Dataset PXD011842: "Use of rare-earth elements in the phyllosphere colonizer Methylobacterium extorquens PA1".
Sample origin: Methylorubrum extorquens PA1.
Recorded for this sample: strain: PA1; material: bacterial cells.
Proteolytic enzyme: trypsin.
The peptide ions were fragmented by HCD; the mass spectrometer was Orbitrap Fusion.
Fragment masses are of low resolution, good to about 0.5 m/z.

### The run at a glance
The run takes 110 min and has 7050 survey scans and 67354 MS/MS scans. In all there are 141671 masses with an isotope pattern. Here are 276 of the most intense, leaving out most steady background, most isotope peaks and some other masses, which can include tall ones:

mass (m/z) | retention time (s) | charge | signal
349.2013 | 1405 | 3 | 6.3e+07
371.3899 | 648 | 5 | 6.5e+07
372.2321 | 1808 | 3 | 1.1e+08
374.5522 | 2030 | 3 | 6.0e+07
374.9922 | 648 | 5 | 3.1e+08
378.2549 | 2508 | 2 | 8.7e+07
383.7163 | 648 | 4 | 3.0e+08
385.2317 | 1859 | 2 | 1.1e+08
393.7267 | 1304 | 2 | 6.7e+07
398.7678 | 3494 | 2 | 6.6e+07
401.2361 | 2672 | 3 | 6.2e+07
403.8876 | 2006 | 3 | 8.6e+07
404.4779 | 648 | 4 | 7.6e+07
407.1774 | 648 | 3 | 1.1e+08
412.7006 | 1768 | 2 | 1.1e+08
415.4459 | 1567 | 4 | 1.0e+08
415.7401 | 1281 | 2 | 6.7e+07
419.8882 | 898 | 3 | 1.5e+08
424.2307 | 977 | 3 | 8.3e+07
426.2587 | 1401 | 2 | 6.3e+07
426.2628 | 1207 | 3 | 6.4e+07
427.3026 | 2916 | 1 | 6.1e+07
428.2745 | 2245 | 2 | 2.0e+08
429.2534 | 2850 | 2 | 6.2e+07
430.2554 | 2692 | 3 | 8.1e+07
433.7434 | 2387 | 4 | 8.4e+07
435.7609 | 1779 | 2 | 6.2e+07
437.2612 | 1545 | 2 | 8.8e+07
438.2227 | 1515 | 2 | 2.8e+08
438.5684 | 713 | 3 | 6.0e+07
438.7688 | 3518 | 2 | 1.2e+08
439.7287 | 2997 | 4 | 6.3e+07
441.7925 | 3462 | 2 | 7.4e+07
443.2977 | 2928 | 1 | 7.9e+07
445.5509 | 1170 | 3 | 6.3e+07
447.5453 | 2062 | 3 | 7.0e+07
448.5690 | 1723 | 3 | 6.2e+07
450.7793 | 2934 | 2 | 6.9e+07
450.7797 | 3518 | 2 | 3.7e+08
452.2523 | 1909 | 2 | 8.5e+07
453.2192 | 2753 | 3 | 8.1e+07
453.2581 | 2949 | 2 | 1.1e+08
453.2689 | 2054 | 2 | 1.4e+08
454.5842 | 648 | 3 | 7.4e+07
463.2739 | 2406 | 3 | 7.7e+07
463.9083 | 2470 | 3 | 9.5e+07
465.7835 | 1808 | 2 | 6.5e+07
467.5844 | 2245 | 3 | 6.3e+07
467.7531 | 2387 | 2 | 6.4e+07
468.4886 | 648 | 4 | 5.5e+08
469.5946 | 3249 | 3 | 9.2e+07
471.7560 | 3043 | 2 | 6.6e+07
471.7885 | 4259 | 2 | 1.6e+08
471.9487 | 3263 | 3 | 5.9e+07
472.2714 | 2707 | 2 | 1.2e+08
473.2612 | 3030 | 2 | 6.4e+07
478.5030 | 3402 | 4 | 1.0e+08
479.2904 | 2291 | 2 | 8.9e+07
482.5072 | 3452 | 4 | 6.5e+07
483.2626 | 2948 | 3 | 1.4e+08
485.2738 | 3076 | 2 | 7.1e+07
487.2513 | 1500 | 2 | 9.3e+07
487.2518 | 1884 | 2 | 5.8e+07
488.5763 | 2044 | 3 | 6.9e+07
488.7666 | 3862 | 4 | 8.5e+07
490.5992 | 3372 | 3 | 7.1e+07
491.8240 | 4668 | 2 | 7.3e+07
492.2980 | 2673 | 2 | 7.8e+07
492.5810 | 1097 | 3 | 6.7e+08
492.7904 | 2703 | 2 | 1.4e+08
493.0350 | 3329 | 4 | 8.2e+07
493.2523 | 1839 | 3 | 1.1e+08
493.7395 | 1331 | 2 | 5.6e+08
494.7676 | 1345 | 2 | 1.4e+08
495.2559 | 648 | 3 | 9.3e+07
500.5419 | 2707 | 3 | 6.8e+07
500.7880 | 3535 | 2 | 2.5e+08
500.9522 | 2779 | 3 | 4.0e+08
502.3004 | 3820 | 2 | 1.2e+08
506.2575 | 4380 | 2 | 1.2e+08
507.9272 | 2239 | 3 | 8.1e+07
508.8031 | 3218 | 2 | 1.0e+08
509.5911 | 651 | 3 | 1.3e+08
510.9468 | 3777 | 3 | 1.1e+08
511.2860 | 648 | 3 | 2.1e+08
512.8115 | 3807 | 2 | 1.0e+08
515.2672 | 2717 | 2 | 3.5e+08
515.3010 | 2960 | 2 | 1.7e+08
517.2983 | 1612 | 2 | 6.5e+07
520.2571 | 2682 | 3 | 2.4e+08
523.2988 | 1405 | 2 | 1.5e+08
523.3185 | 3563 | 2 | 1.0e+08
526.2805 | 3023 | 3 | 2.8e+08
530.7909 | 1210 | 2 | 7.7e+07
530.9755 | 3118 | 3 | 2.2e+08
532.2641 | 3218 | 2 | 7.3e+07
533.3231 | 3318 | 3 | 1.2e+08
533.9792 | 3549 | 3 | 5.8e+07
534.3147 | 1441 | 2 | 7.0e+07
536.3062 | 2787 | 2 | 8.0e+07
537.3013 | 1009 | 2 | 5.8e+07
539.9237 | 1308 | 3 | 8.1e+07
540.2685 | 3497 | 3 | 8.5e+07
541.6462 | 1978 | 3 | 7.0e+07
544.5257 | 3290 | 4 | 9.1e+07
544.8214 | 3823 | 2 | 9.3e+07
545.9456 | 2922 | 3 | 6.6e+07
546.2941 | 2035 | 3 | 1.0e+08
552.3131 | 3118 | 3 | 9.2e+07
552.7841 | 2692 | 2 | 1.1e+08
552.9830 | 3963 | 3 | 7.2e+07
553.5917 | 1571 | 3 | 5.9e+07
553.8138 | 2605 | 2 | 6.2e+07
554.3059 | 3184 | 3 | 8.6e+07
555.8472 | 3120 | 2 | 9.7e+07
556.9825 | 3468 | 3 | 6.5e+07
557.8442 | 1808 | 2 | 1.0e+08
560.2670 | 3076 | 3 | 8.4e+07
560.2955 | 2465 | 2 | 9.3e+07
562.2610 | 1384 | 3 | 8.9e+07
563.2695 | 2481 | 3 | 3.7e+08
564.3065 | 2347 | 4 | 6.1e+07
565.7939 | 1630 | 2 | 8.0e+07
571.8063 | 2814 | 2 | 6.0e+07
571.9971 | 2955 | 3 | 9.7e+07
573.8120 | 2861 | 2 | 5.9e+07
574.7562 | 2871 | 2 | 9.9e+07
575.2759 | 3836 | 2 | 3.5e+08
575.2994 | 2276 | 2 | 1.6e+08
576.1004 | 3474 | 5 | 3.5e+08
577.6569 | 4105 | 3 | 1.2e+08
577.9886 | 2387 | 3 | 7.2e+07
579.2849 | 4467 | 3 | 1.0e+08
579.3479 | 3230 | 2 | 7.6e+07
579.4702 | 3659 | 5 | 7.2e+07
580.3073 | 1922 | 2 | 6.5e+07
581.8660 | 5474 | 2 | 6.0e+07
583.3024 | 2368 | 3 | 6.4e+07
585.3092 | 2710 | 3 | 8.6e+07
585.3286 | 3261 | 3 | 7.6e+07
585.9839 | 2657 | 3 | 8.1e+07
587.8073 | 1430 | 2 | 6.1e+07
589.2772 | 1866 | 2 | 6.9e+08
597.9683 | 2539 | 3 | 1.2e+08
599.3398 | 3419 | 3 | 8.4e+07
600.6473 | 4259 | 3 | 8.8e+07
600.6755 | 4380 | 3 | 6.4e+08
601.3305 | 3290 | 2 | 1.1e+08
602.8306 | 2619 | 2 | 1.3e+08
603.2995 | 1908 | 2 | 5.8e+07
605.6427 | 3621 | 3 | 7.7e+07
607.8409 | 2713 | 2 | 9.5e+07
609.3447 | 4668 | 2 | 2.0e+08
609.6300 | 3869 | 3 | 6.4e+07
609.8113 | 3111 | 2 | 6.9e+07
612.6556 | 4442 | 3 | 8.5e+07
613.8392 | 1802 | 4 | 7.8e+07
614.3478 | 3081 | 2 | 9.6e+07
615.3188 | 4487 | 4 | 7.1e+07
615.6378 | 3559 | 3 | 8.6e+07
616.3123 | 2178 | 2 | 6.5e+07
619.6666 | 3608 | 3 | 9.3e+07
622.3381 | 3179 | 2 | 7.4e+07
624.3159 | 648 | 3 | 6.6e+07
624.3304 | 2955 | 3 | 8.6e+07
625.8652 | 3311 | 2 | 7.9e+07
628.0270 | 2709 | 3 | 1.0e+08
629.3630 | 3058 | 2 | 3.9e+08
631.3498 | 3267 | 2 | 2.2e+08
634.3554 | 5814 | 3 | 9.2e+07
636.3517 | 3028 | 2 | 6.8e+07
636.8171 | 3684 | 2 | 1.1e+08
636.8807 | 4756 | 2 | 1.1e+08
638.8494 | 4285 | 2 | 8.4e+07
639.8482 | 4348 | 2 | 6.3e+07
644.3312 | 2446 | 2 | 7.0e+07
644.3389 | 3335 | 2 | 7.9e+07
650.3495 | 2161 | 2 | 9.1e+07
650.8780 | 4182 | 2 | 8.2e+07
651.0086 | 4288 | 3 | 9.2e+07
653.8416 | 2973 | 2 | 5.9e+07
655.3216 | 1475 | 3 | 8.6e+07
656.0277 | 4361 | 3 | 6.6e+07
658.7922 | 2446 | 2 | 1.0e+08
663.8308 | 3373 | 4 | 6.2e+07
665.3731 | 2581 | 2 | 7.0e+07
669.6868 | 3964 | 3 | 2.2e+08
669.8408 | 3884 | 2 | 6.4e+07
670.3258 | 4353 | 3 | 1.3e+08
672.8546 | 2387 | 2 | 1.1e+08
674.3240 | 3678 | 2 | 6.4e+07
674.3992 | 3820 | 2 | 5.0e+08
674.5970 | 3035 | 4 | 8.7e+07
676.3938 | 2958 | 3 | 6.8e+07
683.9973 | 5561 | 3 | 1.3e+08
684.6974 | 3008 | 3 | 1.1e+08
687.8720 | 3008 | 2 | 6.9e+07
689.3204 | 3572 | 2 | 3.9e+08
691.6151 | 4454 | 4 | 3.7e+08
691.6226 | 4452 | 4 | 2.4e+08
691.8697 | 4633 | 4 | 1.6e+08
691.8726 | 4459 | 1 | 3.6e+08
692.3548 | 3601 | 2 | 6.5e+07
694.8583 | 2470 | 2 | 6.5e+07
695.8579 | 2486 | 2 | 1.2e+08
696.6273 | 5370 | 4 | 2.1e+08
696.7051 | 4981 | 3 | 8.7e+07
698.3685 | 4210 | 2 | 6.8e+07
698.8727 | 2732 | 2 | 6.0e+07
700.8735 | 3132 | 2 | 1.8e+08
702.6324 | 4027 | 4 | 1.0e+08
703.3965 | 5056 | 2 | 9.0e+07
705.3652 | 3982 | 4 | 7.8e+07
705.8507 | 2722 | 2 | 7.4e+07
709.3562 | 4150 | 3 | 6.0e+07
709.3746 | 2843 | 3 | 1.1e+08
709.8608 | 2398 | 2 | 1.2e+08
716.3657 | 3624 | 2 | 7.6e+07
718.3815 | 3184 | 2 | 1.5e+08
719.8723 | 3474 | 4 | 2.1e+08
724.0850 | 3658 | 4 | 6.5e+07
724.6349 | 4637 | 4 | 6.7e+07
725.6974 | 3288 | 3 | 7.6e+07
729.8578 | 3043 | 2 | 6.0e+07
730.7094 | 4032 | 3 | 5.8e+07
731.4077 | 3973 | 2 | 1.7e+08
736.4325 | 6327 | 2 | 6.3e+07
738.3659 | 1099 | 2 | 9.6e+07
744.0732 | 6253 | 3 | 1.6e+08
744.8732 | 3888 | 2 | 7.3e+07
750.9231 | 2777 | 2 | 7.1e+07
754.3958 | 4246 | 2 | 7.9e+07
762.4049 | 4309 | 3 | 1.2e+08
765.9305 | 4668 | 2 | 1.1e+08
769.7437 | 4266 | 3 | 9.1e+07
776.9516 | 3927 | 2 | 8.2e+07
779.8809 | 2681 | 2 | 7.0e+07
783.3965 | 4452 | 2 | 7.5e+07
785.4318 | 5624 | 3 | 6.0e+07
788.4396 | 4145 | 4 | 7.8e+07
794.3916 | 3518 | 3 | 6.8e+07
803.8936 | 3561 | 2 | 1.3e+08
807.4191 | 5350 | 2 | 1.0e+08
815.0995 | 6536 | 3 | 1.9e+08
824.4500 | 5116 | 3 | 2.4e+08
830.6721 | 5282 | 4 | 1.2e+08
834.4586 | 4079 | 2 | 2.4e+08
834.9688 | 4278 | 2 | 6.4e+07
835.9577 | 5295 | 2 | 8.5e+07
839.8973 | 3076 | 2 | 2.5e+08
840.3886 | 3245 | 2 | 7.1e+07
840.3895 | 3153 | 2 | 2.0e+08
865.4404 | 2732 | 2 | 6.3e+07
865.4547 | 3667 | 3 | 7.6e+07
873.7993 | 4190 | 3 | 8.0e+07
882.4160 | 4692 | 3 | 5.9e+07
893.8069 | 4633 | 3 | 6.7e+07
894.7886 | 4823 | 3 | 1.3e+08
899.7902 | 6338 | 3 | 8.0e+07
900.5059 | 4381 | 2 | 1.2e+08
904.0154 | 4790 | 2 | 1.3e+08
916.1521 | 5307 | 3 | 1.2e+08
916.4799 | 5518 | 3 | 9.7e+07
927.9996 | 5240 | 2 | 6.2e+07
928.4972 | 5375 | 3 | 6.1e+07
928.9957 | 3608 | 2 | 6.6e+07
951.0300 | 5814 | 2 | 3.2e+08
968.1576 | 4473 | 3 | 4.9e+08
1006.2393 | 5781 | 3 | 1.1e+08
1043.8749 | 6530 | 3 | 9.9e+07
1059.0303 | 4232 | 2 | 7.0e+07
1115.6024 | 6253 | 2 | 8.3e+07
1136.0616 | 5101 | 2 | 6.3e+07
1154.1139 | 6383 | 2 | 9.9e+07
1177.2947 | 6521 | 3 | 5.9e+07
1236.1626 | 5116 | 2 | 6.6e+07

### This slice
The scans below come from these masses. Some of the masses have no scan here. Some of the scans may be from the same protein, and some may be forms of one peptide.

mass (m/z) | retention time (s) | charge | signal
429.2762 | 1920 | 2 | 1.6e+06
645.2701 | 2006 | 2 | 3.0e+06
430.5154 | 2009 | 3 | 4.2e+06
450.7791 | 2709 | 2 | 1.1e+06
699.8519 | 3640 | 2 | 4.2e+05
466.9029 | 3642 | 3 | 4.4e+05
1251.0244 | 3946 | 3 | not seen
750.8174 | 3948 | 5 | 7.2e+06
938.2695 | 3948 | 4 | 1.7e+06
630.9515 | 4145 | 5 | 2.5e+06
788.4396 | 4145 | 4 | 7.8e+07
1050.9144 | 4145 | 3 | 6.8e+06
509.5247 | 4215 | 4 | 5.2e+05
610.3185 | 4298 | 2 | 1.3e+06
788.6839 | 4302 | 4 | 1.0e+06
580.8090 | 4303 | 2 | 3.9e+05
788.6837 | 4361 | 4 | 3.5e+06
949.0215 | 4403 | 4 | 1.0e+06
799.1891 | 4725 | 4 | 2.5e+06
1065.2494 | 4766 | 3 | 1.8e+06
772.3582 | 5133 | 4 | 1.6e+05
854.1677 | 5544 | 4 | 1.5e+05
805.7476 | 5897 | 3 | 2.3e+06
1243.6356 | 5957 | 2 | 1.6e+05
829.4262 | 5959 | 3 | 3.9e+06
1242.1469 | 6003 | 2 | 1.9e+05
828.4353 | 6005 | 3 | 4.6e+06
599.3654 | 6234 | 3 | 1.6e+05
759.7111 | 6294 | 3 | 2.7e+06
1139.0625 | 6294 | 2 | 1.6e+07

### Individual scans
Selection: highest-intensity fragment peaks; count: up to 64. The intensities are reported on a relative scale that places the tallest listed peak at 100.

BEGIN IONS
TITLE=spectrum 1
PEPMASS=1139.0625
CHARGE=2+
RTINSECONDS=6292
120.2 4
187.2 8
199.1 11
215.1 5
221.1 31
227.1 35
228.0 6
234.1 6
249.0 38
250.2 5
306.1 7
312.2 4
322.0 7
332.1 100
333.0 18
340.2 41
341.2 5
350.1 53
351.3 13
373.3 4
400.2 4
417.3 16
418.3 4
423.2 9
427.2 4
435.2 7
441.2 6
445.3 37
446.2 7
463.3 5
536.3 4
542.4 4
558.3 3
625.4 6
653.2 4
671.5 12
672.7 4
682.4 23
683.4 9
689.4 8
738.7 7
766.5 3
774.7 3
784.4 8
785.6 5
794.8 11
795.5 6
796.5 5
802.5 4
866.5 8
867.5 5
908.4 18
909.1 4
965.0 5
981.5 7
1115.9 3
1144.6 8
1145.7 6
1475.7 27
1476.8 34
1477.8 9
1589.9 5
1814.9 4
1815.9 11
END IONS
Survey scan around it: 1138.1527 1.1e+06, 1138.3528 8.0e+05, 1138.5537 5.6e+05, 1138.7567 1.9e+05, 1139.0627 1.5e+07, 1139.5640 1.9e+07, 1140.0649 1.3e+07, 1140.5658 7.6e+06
Leading candidate: TFTLPELPYAYDALGPYMSK - 0.99
Assigned peaks: y(2) at 234.1, y(5) at 625.4, y(6) at 682.4, y(7) at 795.5, y(8) at 866.5, y(9) at 981.5, y(10) at 1144.6, y(13) at 1475.7, y(14)++ at 794.8, y(16) at 1814.9, y(16)++ at 908.4, b(2) at 249.0, b(3) at 350.1, b(4) at 463.3, b(6) at 689.4, b(7) at 802.5, b(3)-H2O at 332.1, b(4)-H2O at 445.3, b(5)-H2O at 542.4, b(6)-H2O at 671.5, b(7)-H2O at 784.4, a(2) at 221.1, a(4) at 435.2, immonium F at 120.2, b(3) isotope at 351.3, b(6)-H2O isotope at 672.7, y(6) isotope at 683.4, b(7)-H2O isotope at 785.6, y(8) isotope at 867.5, y(10) isotope at 1145.7

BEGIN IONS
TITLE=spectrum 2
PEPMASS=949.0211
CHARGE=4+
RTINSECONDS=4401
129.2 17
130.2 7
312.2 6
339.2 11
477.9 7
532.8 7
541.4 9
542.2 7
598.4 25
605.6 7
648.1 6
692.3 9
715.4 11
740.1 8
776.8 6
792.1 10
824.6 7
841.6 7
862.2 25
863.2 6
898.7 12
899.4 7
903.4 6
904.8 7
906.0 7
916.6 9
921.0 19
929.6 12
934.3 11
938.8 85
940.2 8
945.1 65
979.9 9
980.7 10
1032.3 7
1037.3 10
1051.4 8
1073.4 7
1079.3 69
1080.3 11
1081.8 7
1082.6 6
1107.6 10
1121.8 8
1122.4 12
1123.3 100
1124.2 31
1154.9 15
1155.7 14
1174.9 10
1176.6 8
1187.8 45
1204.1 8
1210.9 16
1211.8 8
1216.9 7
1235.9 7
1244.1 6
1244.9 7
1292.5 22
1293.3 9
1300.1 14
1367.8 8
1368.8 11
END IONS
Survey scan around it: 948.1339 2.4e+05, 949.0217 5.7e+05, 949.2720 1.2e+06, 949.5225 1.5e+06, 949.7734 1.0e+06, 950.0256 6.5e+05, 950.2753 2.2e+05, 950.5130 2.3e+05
Leading candidate: [Carbamyl]-AASGTKPNALQQPLKPSPELAAIVGDNPLPRGEVVSK - 0.40
Assigned peaks: y(10) at 1081.8, y(11)++ at 598.4, y(13) at 1367.8, y(22)++ at 1123.3, y(23)+++ at 792.1, y(25)++ at 1292.5, y(31)+++ at 1079.3, b(9) at 841.6, b(10)++ at 477.9, b(19)++ at 979.9, b(21)+++ at 715.4, b(22)++ at 1107.6, b(26)++ at 1300.1, y(1)-H2O at 129.2, b(4)-H2O at 312.2, y(10)++ or b(6)-H2O at 541.4

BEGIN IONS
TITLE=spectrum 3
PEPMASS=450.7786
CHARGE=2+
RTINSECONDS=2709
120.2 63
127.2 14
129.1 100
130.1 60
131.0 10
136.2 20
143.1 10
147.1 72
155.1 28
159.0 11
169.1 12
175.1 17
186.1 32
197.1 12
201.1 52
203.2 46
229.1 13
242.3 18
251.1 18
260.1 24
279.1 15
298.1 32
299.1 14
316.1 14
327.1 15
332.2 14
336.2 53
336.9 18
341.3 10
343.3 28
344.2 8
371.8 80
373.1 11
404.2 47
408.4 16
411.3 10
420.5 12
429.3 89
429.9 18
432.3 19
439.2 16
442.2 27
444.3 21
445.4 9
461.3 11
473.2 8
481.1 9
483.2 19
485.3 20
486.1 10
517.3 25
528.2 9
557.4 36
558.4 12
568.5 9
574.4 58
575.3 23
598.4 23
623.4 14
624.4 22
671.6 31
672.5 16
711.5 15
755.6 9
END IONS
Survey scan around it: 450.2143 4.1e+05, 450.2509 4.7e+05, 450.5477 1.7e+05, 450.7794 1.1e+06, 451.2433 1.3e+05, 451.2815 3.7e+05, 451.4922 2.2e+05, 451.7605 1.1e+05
Leading candidate: [Carbamyl]-DGKLAILK - 0.85
Assigned peaks: y(1) at 147.1, y(2) at 260.1, y(3) at 373.1, y(4) at 444.3, y(5) at 557.4, y(7)++ at 371.8, b(1) at 159.0, b(5) at 528.2, y(1)-H2O at 129.1, b(3)-NH3 at 327.1, b(4)-H2O at 439.2, b(6)-H2O at 623.4, a(3) at 316.1, y(4) isotope at 445.4, y(5) isotope at 558.4

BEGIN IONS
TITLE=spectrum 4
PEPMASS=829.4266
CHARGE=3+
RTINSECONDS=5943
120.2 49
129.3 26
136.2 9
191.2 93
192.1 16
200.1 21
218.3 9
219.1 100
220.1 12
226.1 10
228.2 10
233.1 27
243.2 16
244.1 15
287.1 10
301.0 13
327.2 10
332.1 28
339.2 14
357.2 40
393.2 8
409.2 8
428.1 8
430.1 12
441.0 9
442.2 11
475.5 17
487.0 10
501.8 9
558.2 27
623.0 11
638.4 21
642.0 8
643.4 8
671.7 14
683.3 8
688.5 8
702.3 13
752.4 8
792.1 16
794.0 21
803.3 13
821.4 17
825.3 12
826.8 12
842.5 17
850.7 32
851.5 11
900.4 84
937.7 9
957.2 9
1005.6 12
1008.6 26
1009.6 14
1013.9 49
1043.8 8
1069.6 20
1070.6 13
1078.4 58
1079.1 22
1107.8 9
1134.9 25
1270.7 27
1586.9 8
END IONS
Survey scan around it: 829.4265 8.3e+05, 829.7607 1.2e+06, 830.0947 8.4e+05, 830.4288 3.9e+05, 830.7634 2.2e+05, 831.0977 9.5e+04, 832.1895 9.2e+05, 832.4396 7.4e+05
Leading candidate: AFIENLVNWEYVEKLYGEAKA - 0.99
Assigned peaks: y(2) at 218.3, y(6) at 638.4, y(9) at 1008.6, y(11) at 1270.7, y(14)++ at 850.7, y(15)++ at 900.4, y(17)++ at 1013.9, y(18)++ at 1078.4, b(2) at 219.1, b(6) at 688.5, y(2)-H2O at 200.1, b(5)-NH3 at 558.2, a(2) at 191.2, y(19)++ or b(19)++ at 1134.9, immonium F at 120.2, immonium Y at 136.2, y(9) isotope at 1009.6

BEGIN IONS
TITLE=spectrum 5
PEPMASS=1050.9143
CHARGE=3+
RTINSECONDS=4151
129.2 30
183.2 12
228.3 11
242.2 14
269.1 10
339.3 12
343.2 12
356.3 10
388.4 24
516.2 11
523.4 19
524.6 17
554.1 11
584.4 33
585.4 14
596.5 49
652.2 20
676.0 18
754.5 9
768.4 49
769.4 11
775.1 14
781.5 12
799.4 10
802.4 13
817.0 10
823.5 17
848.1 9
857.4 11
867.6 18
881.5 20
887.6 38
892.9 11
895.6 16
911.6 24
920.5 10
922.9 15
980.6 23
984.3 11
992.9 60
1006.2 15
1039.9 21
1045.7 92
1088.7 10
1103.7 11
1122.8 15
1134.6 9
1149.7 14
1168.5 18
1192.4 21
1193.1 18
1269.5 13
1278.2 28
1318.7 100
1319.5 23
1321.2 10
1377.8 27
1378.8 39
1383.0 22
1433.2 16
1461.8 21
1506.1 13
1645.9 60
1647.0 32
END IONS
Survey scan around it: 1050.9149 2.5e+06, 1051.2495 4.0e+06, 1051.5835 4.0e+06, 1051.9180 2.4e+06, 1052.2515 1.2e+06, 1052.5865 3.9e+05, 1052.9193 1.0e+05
Leading candidate: AASGTKPNALQQPLKPSPELAAIVGDNPLPR - 0.99
Assigned peaks: y(5) at 596.5, y(6)++ at 356.3, y(7) at 768.4, y(8) at 867.6, y(9) at 980.6, y(11) at 1122.8, y(14) at 1461.8, y(15)++ at 775.1, y(16) at 1645.9, y(16)++ at 823.5, y(17)++ at 887.6, y(25)++ at 1318.7, y(27)++ at 1433.2, b(5) at 388.4, b(6) at 516.2, b(10) at 911.6, b(12)++ at 584.4, b(14) at 1377.8, b(16)++ at 802.4, b(24)++ at 1192.4, b(26)++ at 1278.2, b(28)+++ at 922.9, b(4)-H2O at 269.1, b(9)-NH3 at 781.5, b(12)-H2O at 1149.7, b(20)-H2O++ at 1006.2, y(19)++ or b(30)+++ at 992.9, y(7) isotope at 769.4, y(16) isotope at 1647.0

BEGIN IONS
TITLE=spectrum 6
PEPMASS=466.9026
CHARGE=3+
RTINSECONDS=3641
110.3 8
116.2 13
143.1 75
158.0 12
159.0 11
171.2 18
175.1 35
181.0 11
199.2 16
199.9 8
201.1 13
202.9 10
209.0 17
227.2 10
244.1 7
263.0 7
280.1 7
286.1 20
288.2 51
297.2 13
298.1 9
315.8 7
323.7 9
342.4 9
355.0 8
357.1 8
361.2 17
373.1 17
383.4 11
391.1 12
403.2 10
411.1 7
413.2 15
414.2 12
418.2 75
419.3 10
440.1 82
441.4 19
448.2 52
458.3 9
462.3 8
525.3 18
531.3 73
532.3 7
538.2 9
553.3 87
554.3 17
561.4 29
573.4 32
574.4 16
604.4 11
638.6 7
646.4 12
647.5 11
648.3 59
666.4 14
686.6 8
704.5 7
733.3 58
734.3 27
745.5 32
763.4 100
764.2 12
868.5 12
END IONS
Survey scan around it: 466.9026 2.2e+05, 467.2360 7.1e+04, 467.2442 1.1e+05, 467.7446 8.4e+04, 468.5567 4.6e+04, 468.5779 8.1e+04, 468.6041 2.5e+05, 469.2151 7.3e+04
Leading candidate: HAAC[Carbamidomethyl]LLSDIGWR - 0.99
Assigned peaks: y(1) at 175.1, y(2) at 361.2, y(3) at 418.2, y(4) at 531.3, y(5) at 646.4, y(5)++ at 323.7, y(6) at 733.3, b(3) at 280.1, b(4) at 440.1, b(5) at 553.3, b(6) at 666.4, b(6)-H2O at 648.3, a(2) or y(2)++ at 181.0, y(3) isotope at 419.3, y(4) isotope at 532.3, b(5) isotope at 554.3, y(6) isotope at 734.3

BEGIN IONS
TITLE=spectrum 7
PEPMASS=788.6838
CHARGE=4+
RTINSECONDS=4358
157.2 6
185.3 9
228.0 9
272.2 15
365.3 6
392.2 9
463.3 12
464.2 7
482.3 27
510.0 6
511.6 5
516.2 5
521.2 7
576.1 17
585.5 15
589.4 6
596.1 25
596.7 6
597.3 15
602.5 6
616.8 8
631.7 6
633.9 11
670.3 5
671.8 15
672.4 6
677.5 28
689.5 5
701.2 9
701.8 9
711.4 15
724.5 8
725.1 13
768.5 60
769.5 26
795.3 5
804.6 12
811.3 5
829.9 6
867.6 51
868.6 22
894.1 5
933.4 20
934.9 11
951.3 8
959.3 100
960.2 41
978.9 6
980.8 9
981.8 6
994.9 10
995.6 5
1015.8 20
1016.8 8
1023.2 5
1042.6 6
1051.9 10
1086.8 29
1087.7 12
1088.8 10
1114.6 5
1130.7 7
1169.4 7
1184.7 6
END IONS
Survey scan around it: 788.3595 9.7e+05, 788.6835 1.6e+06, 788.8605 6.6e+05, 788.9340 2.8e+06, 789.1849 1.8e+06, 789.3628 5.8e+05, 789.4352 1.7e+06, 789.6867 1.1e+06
Leading candidate: AASGTKPN[Deamidated]ALQQPLKPSPELAAIVGDNPLPR - 0.40; else AASGTKPNALQ[Deamidated]QPLKPSPELAAIVGDNPLPR - 0.20; else AASGTKPNALQQ[Deamidated]PLKPSPELAAIVGDNPLPR - 0.15
Same sequence; the site is what is uncertain.
Assigned peaks (first sequence): y(2) at 272.2, y(4) at 482.3, y(6) at 711.4, y(7) at 768.5, y(8) at 867.6, b(6) at 516.2, b(19)++ at 959.3, b(20)++ at 1015.8, b(20)+++ at 677.5, b(21)+++ at 701.2, b(22)++ at 1086.8, b(22)+++ at 725.1, y(1)-H2O at 157.2, y(7) isotope at 769.5, y(8) isotope at 868.6

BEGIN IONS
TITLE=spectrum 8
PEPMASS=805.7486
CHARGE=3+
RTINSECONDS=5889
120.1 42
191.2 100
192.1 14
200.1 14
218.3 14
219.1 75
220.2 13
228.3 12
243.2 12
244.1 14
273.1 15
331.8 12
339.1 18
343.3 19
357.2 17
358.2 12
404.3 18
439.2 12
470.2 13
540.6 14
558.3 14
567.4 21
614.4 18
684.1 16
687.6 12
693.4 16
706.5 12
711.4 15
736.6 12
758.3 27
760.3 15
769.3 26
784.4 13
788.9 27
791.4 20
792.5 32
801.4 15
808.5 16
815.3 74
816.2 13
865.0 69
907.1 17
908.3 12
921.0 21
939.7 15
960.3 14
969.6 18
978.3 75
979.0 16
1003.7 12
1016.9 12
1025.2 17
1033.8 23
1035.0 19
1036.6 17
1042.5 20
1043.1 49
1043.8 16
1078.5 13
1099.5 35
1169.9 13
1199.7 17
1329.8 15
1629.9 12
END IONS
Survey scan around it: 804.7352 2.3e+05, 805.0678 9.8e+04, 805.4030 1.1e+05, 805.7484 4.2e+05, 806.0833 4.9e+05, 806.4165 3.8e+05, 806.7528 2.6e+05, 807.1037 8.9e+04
Relative to scan 4, this peptide measures about 71.03 Da lighter. Shared peaks include scan 4's b(2). Moved by the same mass, divided by the ion's charge: that scan's y(6) to 567.4 (y(5) here), y(11) to 1199.7 (y(10) here), y(14)++ to 815.3 (y(13)++ here), y(17)++ to 978.3 (y(16)++ here), y(18)++ to 1042.5 (y(17)++ here).
Leading candidate: AFIENLVNWEYVEKLYGEAK - 0.99
Assigned peaks: y(2) at 218.3, y(4) at 404.3, y(5) at 567.4, y(7) at 808.5, y(9) at 1036.6, y(10) at 1199.7, y(12)++ at 758.3, y(13)++ at 815.3, y(15)++ at 921.0, y(16)++ at 978.3, y(17)++ at 1042.5, b(2) at 219.1, y(2)-H2O at 200.1, y(7)-NH3 at 791.4, b(5)-NH3 at 558.3, a(2) at 191.2, b(18)++ or y(18)++ at 1099.5, immonium F at 120.1

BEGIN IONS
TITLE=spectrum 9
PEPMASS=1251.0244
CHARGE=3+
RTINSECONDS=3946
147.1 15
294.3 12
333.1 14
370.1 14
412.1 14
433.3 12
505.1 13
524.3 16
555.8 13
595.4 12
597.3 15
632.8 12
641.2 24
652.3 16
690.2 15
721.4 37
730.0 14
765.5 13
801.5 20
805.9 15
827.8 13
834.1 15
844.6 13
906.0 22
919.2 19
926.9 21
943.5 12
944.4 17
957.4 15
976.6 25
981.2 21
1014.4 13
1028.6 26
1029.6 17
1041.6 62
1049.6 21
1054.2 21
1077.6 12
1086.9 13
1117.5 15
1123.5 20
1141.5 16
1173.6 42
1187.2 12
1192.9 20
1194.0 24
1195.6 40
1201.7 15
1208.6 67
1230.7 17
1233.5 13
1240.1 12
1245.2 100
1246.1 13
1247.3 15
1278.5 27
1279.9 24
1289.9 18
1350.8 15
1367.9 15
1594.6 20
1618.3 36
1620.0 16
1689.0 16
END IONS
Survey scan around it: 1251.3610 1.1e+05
Leading candidate: AASGTKPNALQQPLKPSPELAAIVGDNPLPRGEVVSK with an M+1 precursor - 0.70
Assigned peaks: y(1) at 147.1, y(3) at 333.1, y(11) at 1195.6, y(13) at 1367.9, y(22)++ at 1123.5, y(23)++ at 1187.2, y(31)++ at 1618.3, b(13)++ at 632.8, b(26)++ at 1278.5, y(13)-NH3 at 1350.8, b(7)-H2O at 595.4, b(21)-H2O++ at 1041.6

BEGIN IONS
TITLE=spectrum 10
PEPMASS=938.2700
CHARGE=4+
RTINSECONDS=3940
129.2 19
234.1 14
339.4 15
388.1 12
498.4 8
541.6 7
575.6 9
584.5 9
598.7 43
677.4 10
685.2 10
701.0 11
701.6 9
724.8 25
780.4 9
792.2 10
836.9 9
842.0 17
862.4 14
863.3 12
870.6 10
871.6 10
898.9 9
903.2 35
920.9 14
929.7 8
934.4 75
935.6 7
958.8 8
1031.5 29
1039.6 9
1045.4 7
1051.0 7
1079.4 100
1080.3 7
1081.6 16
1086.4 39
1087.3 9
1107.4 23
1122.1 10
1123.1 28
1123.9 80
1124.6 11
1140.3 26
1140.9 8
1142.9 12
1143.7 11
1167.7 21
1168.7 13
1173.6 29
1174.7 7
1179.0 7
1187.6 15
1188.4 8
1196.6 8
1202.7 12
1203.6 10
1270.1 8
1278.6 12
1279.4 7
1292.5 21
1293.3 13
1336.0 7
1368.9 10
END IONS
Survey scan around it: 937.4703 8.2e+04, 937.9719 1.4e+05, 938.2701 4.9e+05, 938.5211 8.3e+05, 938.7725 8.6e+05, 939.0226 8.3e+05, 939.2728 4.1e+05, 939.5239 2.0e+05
Relative to scan 5, the neutral mass is about 599.33 Da heavier. Shared peaks include that scan's b(5), b(12)++ and b(26)++. Shifted by that mass, divided by the ion's charge: scan 5's y(16)++ to 1123.1 (y(22)++ here), y(17)++ to 1187.6 (y(23)++ here).
Leading candidate: AASGTKPNALQQPLKPSPELAAIVGDNPLPRGEVVSK - 0.99
Assigned peaks: y(2) at 234.1, y(8) at 871.6, y(10) at 1081.6, y(10)++ at 541.6, y(11)++ at 598.7, y(20)++ at 1031.5, y(22)++ at 1123.1, y(23)++ at 1187.6, y(31)+++ at 1079.4, b(5) at 388.1, b(11) at 1039.6, b(12) at 1167.7, b(12)++ at 584.5, b(19)++ at 958.8, b(21)++ at 1051.0, b(21)+++ at 701.0, b(22)++ at 1086.4, b(23)++ at 1142.9, b(26)++ at 1278.6, b(34)+++ at 1140.3, b(6)-H2O at 498.4, b(9)-H2O at 780.4, y(25)++ or y(12)-H2O at 1292.5, b(12) isotope at 1168.7

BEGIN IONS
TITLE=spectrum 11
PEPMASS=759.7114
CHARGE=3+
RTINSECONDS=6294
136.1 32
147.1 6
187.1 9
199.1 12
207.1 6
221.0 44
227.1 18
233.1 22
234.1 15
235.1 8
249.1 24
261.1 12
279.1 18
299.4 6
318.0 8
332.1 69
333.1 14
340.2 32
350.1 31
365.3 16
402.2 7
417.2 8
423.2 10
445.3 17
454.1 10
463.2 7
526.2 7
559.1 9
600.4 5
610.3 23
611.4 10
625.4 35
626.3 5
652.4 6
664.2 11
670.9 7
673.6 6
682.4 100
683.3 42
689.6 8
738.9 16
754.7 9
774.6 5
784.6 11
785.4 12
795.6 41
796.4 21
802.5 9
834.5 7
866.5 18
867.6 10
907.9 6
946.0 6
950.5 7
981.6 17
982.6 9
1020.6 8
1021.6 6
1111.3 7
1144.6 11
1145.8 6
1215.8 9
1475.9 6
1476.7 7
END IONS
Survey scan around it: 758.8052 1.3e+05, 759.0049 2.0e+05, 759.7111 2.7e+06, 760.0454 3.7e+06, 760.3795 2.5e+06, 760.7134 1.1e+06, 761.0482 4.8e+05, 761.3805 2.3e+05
The same neutral mass as scan 1, at another charge and at about the same time. The peaks in common include that scan's y(5), y(6), y(7), y(8), y(9), y(10), y(13) and y(16)++.
Leading candidate: TFTLPELPYAYDALGPYMSK - 0.99
Assigned peaks: y(1) at 147.1, y(3) at 365.3, y(5) at 625.4, y(6) at 682.4, y(7) at 795.6, y(8) at 866.5, y(9) at 981.6, y(10) at 1144.6, y(11) at 1215.8, y(13) at 1475.9, y(16)++ at 907.9, b(2) at 249.1, b(3) at 350.1, b(4) at 463.2, b(7) at 802.5, b(3)-H2O at 332.1, b(4)-H2O at 445.3, b(7)-H2O at 784.6, a(2) at 221.0, b(6) or y(12)++ at 689.6, immonium Y at 136.1, y(5) isotope at 626.3, y(6) isotope at 683.3, y(7) isotope at 796.4, y(8) isotope at 867.6, y(9) isotope at 982.6, y(10) isotope at 1145.8

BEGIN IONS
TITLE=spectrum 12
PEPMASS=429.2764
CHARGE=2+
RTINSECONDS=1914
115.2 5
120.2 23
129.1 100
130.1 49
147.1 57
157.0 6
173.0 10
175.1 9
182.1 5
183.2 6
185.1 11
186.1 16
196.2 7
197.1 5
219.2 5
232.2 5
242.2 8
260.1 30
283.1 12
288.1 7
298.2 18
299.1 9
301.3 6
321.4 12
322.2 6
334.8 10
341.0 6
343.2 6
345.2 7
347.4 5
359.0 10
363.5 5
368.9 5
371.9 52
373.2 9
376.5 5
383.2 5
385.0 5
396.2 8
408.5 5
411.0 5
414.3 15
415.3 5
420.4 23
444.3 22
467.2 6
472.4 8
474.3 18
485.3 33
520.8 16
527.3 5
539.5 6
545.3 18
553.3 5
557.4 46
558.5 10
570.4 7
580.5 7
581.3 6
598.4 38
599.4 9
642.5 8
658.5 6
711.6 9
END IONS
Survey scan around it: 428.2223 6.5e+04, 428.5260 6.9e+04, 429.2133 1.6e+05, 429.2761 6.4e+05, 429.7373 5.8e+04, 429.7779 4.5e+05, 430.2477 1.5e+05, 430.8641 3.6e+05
Compared with scan 3, this peptide measures about 43.00 Da lighter. The peaks in common include that scan's y(1), y(2), y(3), y(4), y(5) and y(7)++. Moved by the same mass: scan 3's b(5) to 485.3.
Leading candidate: DGKLAILK - 0.99
Assigned peaks: y(1) at 147.1, y(2) at 260.1, y(3) at 373.2, y(4) at 444.3, y(5) at 557.4, y(7)++ at 371.9, b(2) at 173.0, b(3) at 301.3, b(4) at 414.3, b(5) at 485.3, b(6) at 598.4, b(7) at 711.6, y(1)-H2O at 129.1, y(2)-H2O at 242.2, b(3)-H2O at 283.1, b(4)-H2O at 396.2, b(5)-H2O at 467.2, parent-H2O++ at 420.4, b(4) isotope at 415.3, y(5) isotope at 558.5, b(6) isotope at 599.4

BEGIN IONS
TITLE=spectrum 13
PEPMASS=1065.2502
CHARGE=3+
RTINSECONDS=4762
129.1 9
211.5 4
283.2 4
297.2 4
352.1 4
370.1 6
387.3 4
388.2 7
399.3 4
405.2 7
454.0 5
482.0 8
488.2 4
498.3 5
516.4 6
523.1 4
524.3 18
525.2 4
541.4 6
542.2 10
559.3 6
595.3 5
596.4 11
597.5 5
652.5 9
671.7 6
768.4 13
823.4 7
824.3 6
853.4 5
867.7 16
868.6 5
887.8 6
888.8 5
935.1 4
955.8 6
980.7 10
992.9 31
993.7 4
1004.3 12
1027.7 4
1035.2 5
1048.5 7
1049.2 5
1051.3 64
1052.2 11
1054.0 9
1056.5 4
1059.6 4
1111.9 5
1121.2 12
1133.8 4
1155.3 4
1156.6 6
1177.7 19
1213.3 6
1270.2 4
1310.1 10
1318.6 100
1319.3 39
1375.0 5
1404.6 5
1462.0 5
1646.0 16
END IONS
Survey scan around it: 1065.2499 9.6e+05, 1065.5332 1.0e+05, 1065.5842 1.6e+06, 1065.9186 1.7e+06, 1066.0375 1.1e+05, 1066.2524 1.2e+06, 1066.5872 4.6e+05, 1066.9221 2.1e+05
Leading candidate: AASGTK[Carbamyl]PNALQQPLKPSPELAAIVGDNPLPR - 0.40
Assigned peaks: y(5) at 596.4, y(7) at 768.4, y(9) at 980.7, y(10) at 1051.3, y(17)++ at 887.8, y(19)++ at 992.9, y(20)++ at 1056.5, y(25)++ at 1318.6, b(5) at 388.2, b(6) at 559.3, y(18)-H2O++ at 935.1, b(6)-H2O at 541.4, b(20)-H2O++ at 1027.7, b(23)-H2O++ at 1155.3, b(6)-NH3 or b(11)++ at 542.2, b(16) or y(16) at 1646.0, y(5) isotope at 597.5, y(10) isotope at 1052.2

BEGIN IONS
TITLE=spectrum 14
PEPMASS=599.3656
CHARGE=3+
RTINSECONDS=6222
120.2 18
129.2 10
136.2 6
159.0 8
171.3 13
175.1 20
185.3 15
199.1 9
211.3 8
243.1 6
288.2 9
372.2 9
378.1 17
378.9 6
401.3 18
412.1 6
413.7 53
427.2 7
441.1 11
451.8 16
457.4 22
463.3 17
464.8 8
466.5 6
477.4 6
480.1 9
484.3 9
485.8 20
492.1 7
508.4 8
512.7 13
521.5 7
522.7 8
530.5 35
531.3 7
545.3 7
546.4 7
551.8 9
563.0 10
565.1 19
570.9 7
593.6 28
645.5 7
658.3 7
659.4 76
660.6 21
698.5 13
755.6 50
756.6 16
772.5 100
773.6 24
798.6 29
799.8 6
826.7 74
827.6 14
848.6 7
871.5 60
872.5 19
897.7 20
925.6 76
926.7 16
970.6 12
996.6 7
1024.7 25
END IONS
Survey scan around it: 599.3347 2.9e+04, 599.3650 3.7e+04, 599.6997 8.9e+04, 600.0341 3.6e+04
Leading candidate: RPLLAFGAVVLEEIIR - 0.99
Assigned peaks: y(1) at 175.1, y(2) at 288.2, y(3) at 401.3, y(4) at 530.5, y(5) at 659.4, y(6) at 772.5, y(7) at 871.5, y(8) at 970.6, y(8)++ at 485.8, y(9)++ at 521.5, b(6) at 698.5, b(8) at 826.7, b(8)++ at 413.7, b(9) at 925.6, b(10) at 1024.7, a(1) at 129.2, b(9)++ or b(4)-NH3 at 463.3, parent-H2O+++ at 593.6, immonium F at 120.2, y(4) isotope at 531.3, y(6) isotope at 773.6, b(8) isotope at 827.6, y(7) isotope at 872.5, b(9) isotope at 926.7

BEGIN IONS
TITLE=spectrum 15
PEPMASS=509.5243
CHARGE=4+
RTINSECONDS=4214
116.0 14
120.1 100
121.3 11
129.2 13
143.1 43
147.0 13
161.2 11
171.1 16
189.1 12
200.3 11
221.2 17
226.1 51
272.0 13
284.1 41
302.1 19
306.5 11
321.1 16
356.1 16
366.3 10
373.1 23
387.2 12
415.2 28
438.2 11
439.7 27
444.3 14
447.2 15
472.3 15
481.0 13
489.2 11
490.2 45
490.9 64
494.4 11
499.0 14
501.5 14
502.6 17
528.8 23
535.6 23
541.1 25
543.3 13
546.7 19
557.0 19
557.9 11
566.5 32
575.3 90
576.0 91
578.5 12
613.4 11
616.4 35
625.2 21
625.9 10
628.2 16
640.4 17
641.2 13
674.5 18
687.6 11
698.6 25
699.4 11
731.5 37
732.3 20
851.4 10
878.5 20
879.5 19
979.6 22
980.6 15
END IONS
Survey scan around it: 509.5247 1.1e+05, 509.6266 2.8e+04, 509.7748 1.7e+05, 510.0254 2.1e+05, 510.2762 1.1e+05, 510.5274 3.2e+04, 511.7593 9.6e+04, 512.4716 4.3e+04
Leading candidate: DRTMAEAILFIGMTGLPAK - 0.35
Assigned peaks: y(1) at 147.0, y(9)++ at 444.3, b(2) at 272.0, b(3) at 373.1, b(5) at 575.3, b(9)++ at 501.5, y(1)-H2O at 129.2, b(3)-NH3 at 356.1, immonium F at 120.1

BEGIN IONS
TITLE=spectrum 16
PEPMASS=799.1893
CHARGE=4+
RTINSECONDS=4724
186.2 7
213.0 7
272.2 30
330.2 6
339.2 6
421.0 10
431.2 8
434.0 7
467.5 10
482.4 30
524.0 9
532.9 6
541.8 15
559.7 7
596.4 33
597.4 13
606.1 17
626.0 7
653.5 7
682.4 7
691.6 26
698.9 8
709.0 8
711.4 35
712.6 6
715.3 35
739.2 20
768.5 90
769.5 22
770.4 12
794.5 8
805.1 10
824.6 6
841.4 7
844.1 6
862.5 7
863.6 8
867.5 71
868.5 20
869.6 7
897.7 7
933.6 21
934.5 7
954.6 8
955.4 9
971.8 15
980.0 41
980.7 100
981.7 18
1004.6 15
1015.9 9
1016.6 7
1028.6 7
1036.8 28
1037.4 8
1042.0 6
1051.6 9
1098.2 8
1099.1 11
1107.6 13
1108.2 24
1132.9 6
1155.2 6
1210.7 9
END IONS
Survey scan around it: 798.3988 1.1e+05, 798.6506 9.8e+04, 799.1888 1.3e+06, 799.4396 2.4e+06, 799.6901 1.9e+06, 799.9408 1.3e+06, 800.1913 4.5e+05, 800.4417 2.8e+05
Relative to scan 5, this peptide measures about 43.01 Da heavier. Shared peaks include that scan's y(5), y(7), y(8) and y(9). Moved by the same mass, divided by the ion's charge: scan 5's b(5) to 431.2, b(10) to 954.6, b(12)++ to 606.1.
Leading candidate: [Carbamyl]-AASGTKPNALQQPLKPSPELAAIVGDNPLPR - 0.80
Assigned peaks: y(2) at 272.2, y(4) at 482.4, y(5) at 596.4, y(6) at 711.4, y(7) at 768.5, y(8) at 867.5, y(9) at 980.7, y(10) at 1051.6, b(2) at 186.2, b(4) at 330.2, b(5) at 431.2, b(9) at 841.4, b(10) at 954.6, b(11)++ at 541.8, b(12) at 1210.7, b(12)++ at 606.1, b(19)++ at 980.0, b(20)++ at 1036.8, b(20)+++ at 691.6, b(21)+++ at 715.3, b(22)++ at 1107.6, b(23)-H2O++ at 1155.2, y(5) isotope at 597.4, y(6) isotope at 712.6, y(7) isotope at 769.5, y(8) isotope at 868.5, y(9) isotope at 981.7

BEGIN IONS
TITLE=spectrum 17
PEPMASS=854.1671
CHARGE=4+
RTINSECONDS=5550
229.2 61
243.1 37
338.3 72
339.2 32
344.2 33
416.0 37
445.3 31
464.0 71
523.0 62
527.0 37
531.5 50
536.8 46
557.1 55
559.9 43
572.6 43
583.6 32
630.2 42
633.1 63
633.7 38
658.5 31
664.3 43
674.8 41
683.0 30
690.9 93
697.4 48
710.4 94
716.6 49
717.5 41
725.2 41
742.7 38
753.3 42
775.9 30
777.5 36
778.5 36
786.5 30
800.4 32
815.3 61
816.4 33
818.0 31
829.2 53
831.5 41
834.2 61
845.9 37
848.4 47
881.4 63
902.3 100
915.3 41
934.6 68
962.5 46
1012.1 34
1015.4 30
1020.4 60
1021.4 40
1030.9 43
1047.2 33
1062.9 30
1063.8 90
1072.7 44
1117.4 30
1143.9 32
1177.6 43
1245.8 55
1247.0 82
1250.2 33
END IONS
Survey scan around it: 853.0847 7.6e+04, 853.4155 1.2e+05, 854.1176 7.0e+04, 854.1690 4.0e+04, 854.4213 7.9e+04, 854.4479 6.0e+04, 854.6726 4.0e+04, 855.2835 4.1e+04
Leading candidate: TPN[Deamidated]GENPLVHGATPILGVDVWEHSYYIDYR - 0.30; else TPNGEN[Deamidated]PLVHGATPILGVDVWEHSYYIDYR - 0.05
Same sequence; the site is what is uncertain.
Assigned peaks (first sequence): y(2) at 338.3, y(17)++ at 1062.9, y(20)++ at 1177.6, y(26)+++ at 1015.4, b(11) at 1117.4

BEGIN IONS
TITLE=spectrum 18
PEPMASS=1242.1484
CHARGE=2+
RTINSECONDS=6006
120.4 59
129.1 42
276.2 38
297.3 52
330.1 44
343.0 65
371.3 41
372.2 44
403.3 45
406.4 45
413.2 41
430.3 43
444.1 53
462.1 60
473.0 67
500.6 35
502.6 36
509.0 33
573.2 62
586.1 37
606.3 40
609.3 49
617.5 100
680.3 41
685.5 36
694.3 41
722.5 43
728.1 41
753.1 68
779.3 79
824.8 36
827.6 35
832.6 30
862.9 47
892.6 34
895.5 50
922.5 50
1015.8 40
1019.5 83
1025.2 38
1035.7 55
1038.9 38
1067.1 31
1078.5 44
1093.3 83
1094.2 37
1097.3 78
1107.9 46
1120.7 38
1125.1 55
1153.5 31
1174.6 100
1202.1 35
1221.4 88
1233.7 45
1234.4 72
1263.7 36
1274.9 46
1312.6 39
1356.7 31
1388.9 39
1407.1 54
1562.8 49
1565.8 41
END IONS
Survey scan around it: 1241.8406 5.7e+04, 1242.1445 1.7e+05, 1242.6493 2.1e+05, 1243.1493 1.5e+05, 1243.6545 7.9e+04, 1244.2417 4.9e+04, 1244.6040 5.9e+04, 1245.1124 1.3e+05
Leading candidate: FKADFIQAGVGQFGSGWAWLAVK - 0.90
Assigned peaks: y(4) at 430.3, y(11) at 1221.4, y(15) at 1562.8, b(2) at 276.2, b(4) at 462.1, b(5) at 609.3, b(6) at 722.5, y(1)-H2O at 129.1, b(3)-NH3 at 330.1, b(4)-H2O at 444.1

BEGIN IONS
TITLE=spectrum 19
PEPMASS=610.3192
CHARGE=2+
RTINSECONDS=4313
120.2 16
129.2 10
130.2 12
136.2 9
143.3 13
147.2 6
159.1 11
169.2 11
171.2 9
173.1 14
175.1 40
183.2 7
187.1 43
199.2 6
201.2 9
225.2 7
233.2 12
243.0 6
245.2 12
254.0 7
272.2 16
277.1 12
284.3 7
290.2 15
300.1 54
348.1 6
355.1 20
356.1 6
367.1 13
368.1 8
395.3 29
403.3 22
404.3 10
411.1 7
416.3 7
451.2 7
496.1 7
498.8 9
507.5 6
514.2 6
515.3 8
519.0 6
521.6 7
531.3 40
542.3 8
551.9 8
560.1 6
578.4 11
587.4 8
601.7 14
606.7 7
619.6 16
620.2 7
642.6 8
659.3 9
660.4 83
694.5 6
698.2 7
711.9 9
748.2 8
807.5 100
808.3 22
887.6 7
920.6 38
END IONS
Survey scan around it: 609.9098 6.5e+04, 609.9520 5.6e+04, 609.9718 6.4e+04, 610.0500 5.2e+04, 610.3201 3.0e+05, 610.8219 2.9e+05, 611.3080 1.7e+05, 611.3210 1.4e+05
Leading candidate: EGLLFEQLDR - 0.99
Assigned peaks: y(1) at 175.1, y(2) at 290.2, y(3) at 403.3, y(4) at 531.3, y(5) at 660.4, y(6) at 807.5, y(7) at 920.6, b(2) at 187.1, b(3) at 300.1, b(2)-H2O at 169.2, b(4)-H2O at 395.3, b(5)-H2O at 542.3, a(2) at 159.1, a(3) or y(2)-H2O at 272.2, immonium F at 120.2, y(6) isotope at 808.3

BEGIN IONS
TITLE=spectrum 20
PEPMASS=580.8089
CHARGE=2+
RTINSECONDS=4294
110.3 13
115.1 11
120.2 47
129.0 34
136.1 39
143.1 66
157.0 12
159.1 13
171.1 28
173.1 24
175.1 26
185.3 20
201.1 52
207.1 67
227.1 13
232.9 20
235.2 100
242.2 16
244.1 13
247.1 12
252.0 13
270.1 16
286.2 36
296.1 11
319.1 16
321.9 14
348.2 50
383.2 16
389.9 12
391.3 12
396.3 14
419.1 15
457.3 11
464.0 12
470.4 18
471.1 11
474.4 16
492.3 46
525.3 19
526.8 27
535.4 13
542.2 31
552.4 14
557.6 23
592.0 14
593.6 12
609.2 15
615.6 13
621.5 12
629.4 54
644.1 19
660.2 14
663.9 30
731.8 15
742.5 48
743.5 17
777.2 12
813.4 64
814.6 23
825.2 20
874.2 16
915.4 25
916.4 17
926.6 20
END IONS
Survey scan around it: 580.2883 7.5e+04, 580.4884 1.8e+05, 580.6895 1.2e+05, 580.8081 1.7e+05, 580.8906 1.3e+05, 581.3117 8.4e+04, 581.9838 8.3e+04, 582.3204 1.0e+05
Leading candidate: AYLALSGYFR - 0.99
Assigned peaks: y(1) at 175.1, y(4) at 542.2, y(5) at 629.4, y(6) at 742.5, y(7) at 813.4, y(8) at 926.6, y(8)++ at 464.0, b(2) at 235.2, b(3) at 348.2, y(4)-NH3 at 525.3, a(2) at 207.1, a(4) at 391.3, immonium F at 120.2, immonium Y at 136.1, y(6) isotope at 743.5, y(7) isotope at 814.6

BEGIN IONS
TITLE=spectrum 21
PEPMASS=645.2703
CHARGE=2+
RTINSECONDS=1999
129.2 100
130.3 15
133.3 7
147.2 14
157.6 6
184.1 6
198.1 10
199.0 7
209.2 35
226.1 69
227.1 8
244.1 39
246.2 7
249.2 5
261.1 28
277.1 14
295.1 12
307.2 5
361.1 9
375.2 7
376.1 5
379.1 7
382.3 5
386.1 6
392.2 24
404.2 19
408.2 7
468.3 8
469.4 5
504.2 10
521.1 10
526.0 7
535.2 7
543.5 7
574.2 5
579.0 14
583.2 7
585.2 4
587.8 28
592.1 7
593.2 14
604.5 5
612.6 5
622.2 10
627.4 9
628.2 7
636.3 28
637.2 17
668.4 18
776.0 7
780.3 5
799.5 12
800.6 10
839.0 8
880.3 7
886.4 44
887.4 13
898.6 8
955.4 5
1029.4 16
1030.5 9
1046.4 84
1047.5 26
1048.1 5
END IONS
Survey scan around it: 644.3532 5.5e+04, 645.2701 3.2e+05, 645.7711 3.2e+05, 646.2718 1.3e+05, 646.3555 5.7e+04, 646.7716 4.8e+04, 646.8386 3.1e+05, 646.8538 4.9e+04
Leading candidate: DKC[Carbamidomethyl]SMFEMNK - 0.99
Assigned peaks: y(1) at 147.2, y(2) at 261.1, y(3) at 392.2, y(4) at 521.1, y(5) at 668.4, y(6) at 799.5, y(7) at 886.4, y(8) at 1046.4, y(9)++ at 587.8, b(2) at 244.1, b(3) at 404.2, b(5) at 622.2, b(8) at 1029.4, y(1)-H2O at 129.2, y(3)-NH3 at 375.2, y(4)-NH3 at 504.2, b(2)-H2O at 226.1, b(3)-H2O at 386.1, b(7)-H2O at 880.3, parent-H2O++ at 636.3, y(7) isotope at 887.4, b(8) isotope at 1030.5, y(8) isotope at 1047.5

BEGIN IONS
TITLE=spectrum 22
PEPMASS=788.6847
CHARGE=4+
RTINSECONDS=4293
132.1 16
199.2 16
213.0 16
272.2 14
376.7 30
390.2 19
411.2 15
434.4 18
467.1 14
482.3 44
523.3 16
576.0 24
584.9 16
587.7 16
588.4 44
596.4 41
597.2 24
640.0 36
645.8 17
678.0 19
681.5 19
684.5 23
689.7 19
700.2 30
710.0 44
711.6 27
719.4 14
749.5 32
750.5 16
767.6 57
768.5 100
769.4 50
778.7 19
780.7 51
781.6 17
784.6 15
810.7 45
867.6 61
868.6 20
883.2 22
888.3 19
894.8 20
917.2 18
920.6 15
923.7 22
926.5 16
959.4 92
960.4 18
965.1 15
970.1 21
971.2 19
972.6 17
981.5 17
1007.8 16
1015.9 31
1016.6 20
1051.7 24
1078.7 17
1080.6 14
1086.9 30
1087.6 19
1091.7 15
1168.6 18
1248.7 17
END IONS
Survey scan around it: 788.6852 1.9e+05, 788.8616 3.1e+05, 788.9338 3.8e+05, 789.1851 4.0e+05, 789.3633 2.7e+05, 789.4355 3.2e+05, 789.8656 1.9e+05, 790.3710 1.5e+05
Leading candidate: AASGTKPN[Deamidated]ALQQPLKPSPELAAIVGDNPLPR - 0.45; else AASGTKPNALQQ[Deamidated]PLKPSPELAAIVGDNPLPR - 0.25; else AASGTKPNALQ[Deamidated]QPLKPSPELAAIVGDNPLPR - 0.25
Same sequence; the site is what is uncertain.
Assigned peaks (first sequence): y(2) at 272.2, y(4) at 482.3, y(5) at 596.4, y(6) at 711.6, y(7) at 768.5, y(8) at 867.6, y(8)++ at 434.4, y(10) at 1051.7, b(12)++ at 584.9, b(18)++ at 894.8, b(19)++ at 959.4, b(19)+++ at 640.0, b(20)++ at 1015.9, b(22)++ at 1086.9, b(13)-NH3 at 1248.7, b(12) or y(22)-H2O++ at 1168.6, parent-H2O++++ at 784.6, y(7) isotope at 769.4, y(8) isotope at 868.6

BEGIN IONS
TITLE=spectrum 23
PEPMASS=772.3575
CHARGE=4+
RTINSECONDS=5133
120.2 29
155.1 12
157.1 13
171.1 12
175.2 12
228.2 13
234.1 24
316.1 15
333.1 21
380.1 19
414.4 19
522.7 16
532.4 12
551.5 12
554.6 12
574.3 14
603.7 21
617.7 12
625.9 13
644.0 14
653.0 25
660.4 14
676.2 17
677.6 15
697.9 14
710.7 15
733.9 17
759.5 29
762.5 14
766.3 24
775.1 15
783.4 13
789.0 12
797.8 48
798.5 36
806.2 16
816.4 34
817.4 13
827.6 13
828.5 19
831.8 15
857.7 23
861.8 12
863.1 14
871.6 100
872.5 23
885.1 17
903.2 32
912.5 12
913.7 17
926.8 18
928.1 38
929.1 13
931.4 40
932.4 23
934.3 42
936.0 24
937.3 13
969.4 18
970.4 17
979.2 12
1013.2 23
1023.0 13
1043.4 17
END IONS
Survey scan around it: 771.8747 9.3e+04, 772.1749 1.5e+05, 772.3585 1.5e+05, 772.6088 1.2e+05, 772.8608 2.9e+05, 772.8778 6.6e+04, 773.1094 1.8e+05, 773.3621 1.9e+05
Leading candidate: SPGHGDELRDWTDQFITSLDGPETAGER - 0.99
Assigned peaks: y(1) at 175.2, y(7) at 759.5, y(8) at 816.4, y(9) at 931.4, b(11)++ at 625.9, b(13)++ at 733.9, b(14)++ at 797.8, b(15)++ at 871.6, b(16)++ at 928.1, b(14)-H2O++ at 789.0, a(2) or y(1)-H2O at 157.1, immonium F at 120.2, y(8) isotope at 817.4, y(9) isotope at 932.4

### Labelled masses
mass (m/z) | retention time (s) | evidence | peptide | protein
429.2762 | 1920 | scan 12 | DGKLAILK | sodB
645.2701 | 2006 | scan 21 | DKC[Carbamidomethyl]SMFEMNK | DM2 domain-containing protein (A0A1S1P1F2)
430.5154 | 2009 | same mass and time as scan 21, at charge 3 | DKC[Carbamidomethyl]SMFEMNK | DM2 domain-containing protein (A0A1S1P1F2)
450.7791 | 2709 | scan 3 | [Carbamyl]-DGKLAILK | sodB
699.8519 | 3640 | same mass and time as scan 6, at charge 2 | HAAC[Carbamidomethyl]LLSDIGWR | ppx
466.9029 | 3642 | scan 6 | HAAC[Carbamidomethyl]LLSDIGWR | ppx
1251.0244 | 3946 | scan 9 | AASGTKPNALQQPLKPSPELAAIVGDNPLPRGEVVSK with an M+1 precursor (uncertain) | DM2 domain-containing protein (A0A1S1P1F2), if the peptide is right
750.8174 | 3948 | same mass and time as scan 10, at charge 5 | AASGTKPNALQQPLKPSPELAAIVGDNPLPRGEVVSK | DM2 domain-containing protein (A0A1S1P1F2)
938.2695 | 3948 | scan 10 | AASGTKPNALQQPLKPSPELAAIVGDNPLPRGEVVSK | DM2 domain-containing protein (A0A1S1P1F2)
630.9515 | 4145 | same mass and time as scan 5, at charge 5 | AASGTKPNALQQPLKPSPELAAIVGDNPLPR | DM2 domain-containing protein (A0A1S1P1F2)
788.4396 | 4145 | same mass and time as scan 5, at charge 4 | AASGTKPNALQQPLKPSPELAAIVGDNPLPR | DM2 domain-containing protein (A0A1S1P1F2)
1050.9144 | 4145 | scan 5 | AASGTKPNALQQPLKPSPELAAIVGDNPLPR | DM2 domain-containing protein (A0A1S1P1F2)
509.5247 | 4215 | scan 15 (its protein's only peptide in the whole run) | DRTMAEAILFIGMTGLPAK (only a guess) | Recombinase family protein (A0AAX3WHZ3), if the peptide is right (rests on one peptide)
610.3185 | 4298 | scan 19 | EGLLFEQLDR | ppx
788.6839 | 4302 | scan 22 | AASGTKPN[Deamidated]ALQQPLKPSPELAAIVGDNPLPR (site uncertain) | DM2 domain-containing protein (A0A1S1P1F2)
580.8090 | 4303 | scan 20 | AYLALSGYFR | ppx
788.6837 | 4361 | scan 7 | AASGTKPN[Deamidated]ALQQPLKPSPELAAIVGDNPLPR (only a guess) | DM2 domain-containing protein (A0A1S1P1F2), if the peptide is right
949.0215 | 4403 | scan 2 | [Carbamyl]-AASGTKPNALQQPLKPSPELAAIVGDNPLPRGEVVSK (only a guess) | DM2 domain-containing protein (A0A1S1P1F2), if the peptide is right
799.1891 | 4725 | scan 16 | [Carbamyl]-AASGTKPNALQQPLKPSPELAAIVGDNPLPR (uncertain) | DM2 domain-containing protein (A0A1S1P1F2), if the peptide is right
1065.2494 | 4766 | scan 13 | AASGTK[Carbamyl]PNALQQPLKPSPELAAIVGDNPLPR (only a guess) | DM2 domain-containing protein (A0A1S1P1F2), if the peptide is right
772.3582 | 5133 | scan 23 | SPGHGDELRDWTDQFITSLDGPETAGER | ppx
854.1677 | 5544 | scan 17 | TPN[Deamidated]GENPLVHGATPILGVDVWEHSYYIDYR (only a guess) | sodB, if the peptide is right
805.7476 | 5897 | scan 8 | AFIENLVNWEYVEKLYGEAK | sodB
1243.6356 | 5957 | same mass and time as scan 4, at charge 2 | AFIENLVNWEYVEKLYGEAKA | sodB
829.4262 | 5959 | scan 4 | AFIENLVNWEYVEKLYGEAKA | sodB
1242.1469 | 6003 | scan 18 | FKADFIQAGVGQFGSGWAWLAVK | sodB
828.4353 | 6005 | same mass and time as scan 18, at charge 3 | FKADFIQAGVGQFGSGWAWLAVK | sodB
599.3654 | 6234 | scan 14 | RPLLAFGAVVLEEIIR | ppx
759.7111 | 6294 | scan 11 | TFTLPELPYAYDALGPYMSK | sodB
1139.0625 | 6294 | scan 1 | TFTLPELPYAYDALGPYMSK | sodB

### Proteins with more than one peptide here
- Scans 1, 3, 4, 8, 11, 12 and 18: 5 peptides of Superoxide dismutase (sodB, A0A1S1P2J3, Methylorubrum extorquens). These scans cover residues 2-21, 110-140 and 179-199 of its 199 residues. Scan 17 may belong here too.
- Scans 5, 10, 21 and 22: 3 peptides of DM2 domain-containing protein (BK022_22630, A0A1S1P1F2, Methylorubrum extorquens). These scans cover residues 25-61 and 93-102 of its 110 residues. Scans 2, 7, 9, 13 and 16 may belong here too.
- Scans 6, 14, 19, 20 and 23: 5 peptides of exopolyphosphatase (ppx, A0AAX3WMN5, Methylorubrum extorquens). These scans cover residues 282-297, 313-322, 344-371, 375-386 and 414-423 of its 517 residues.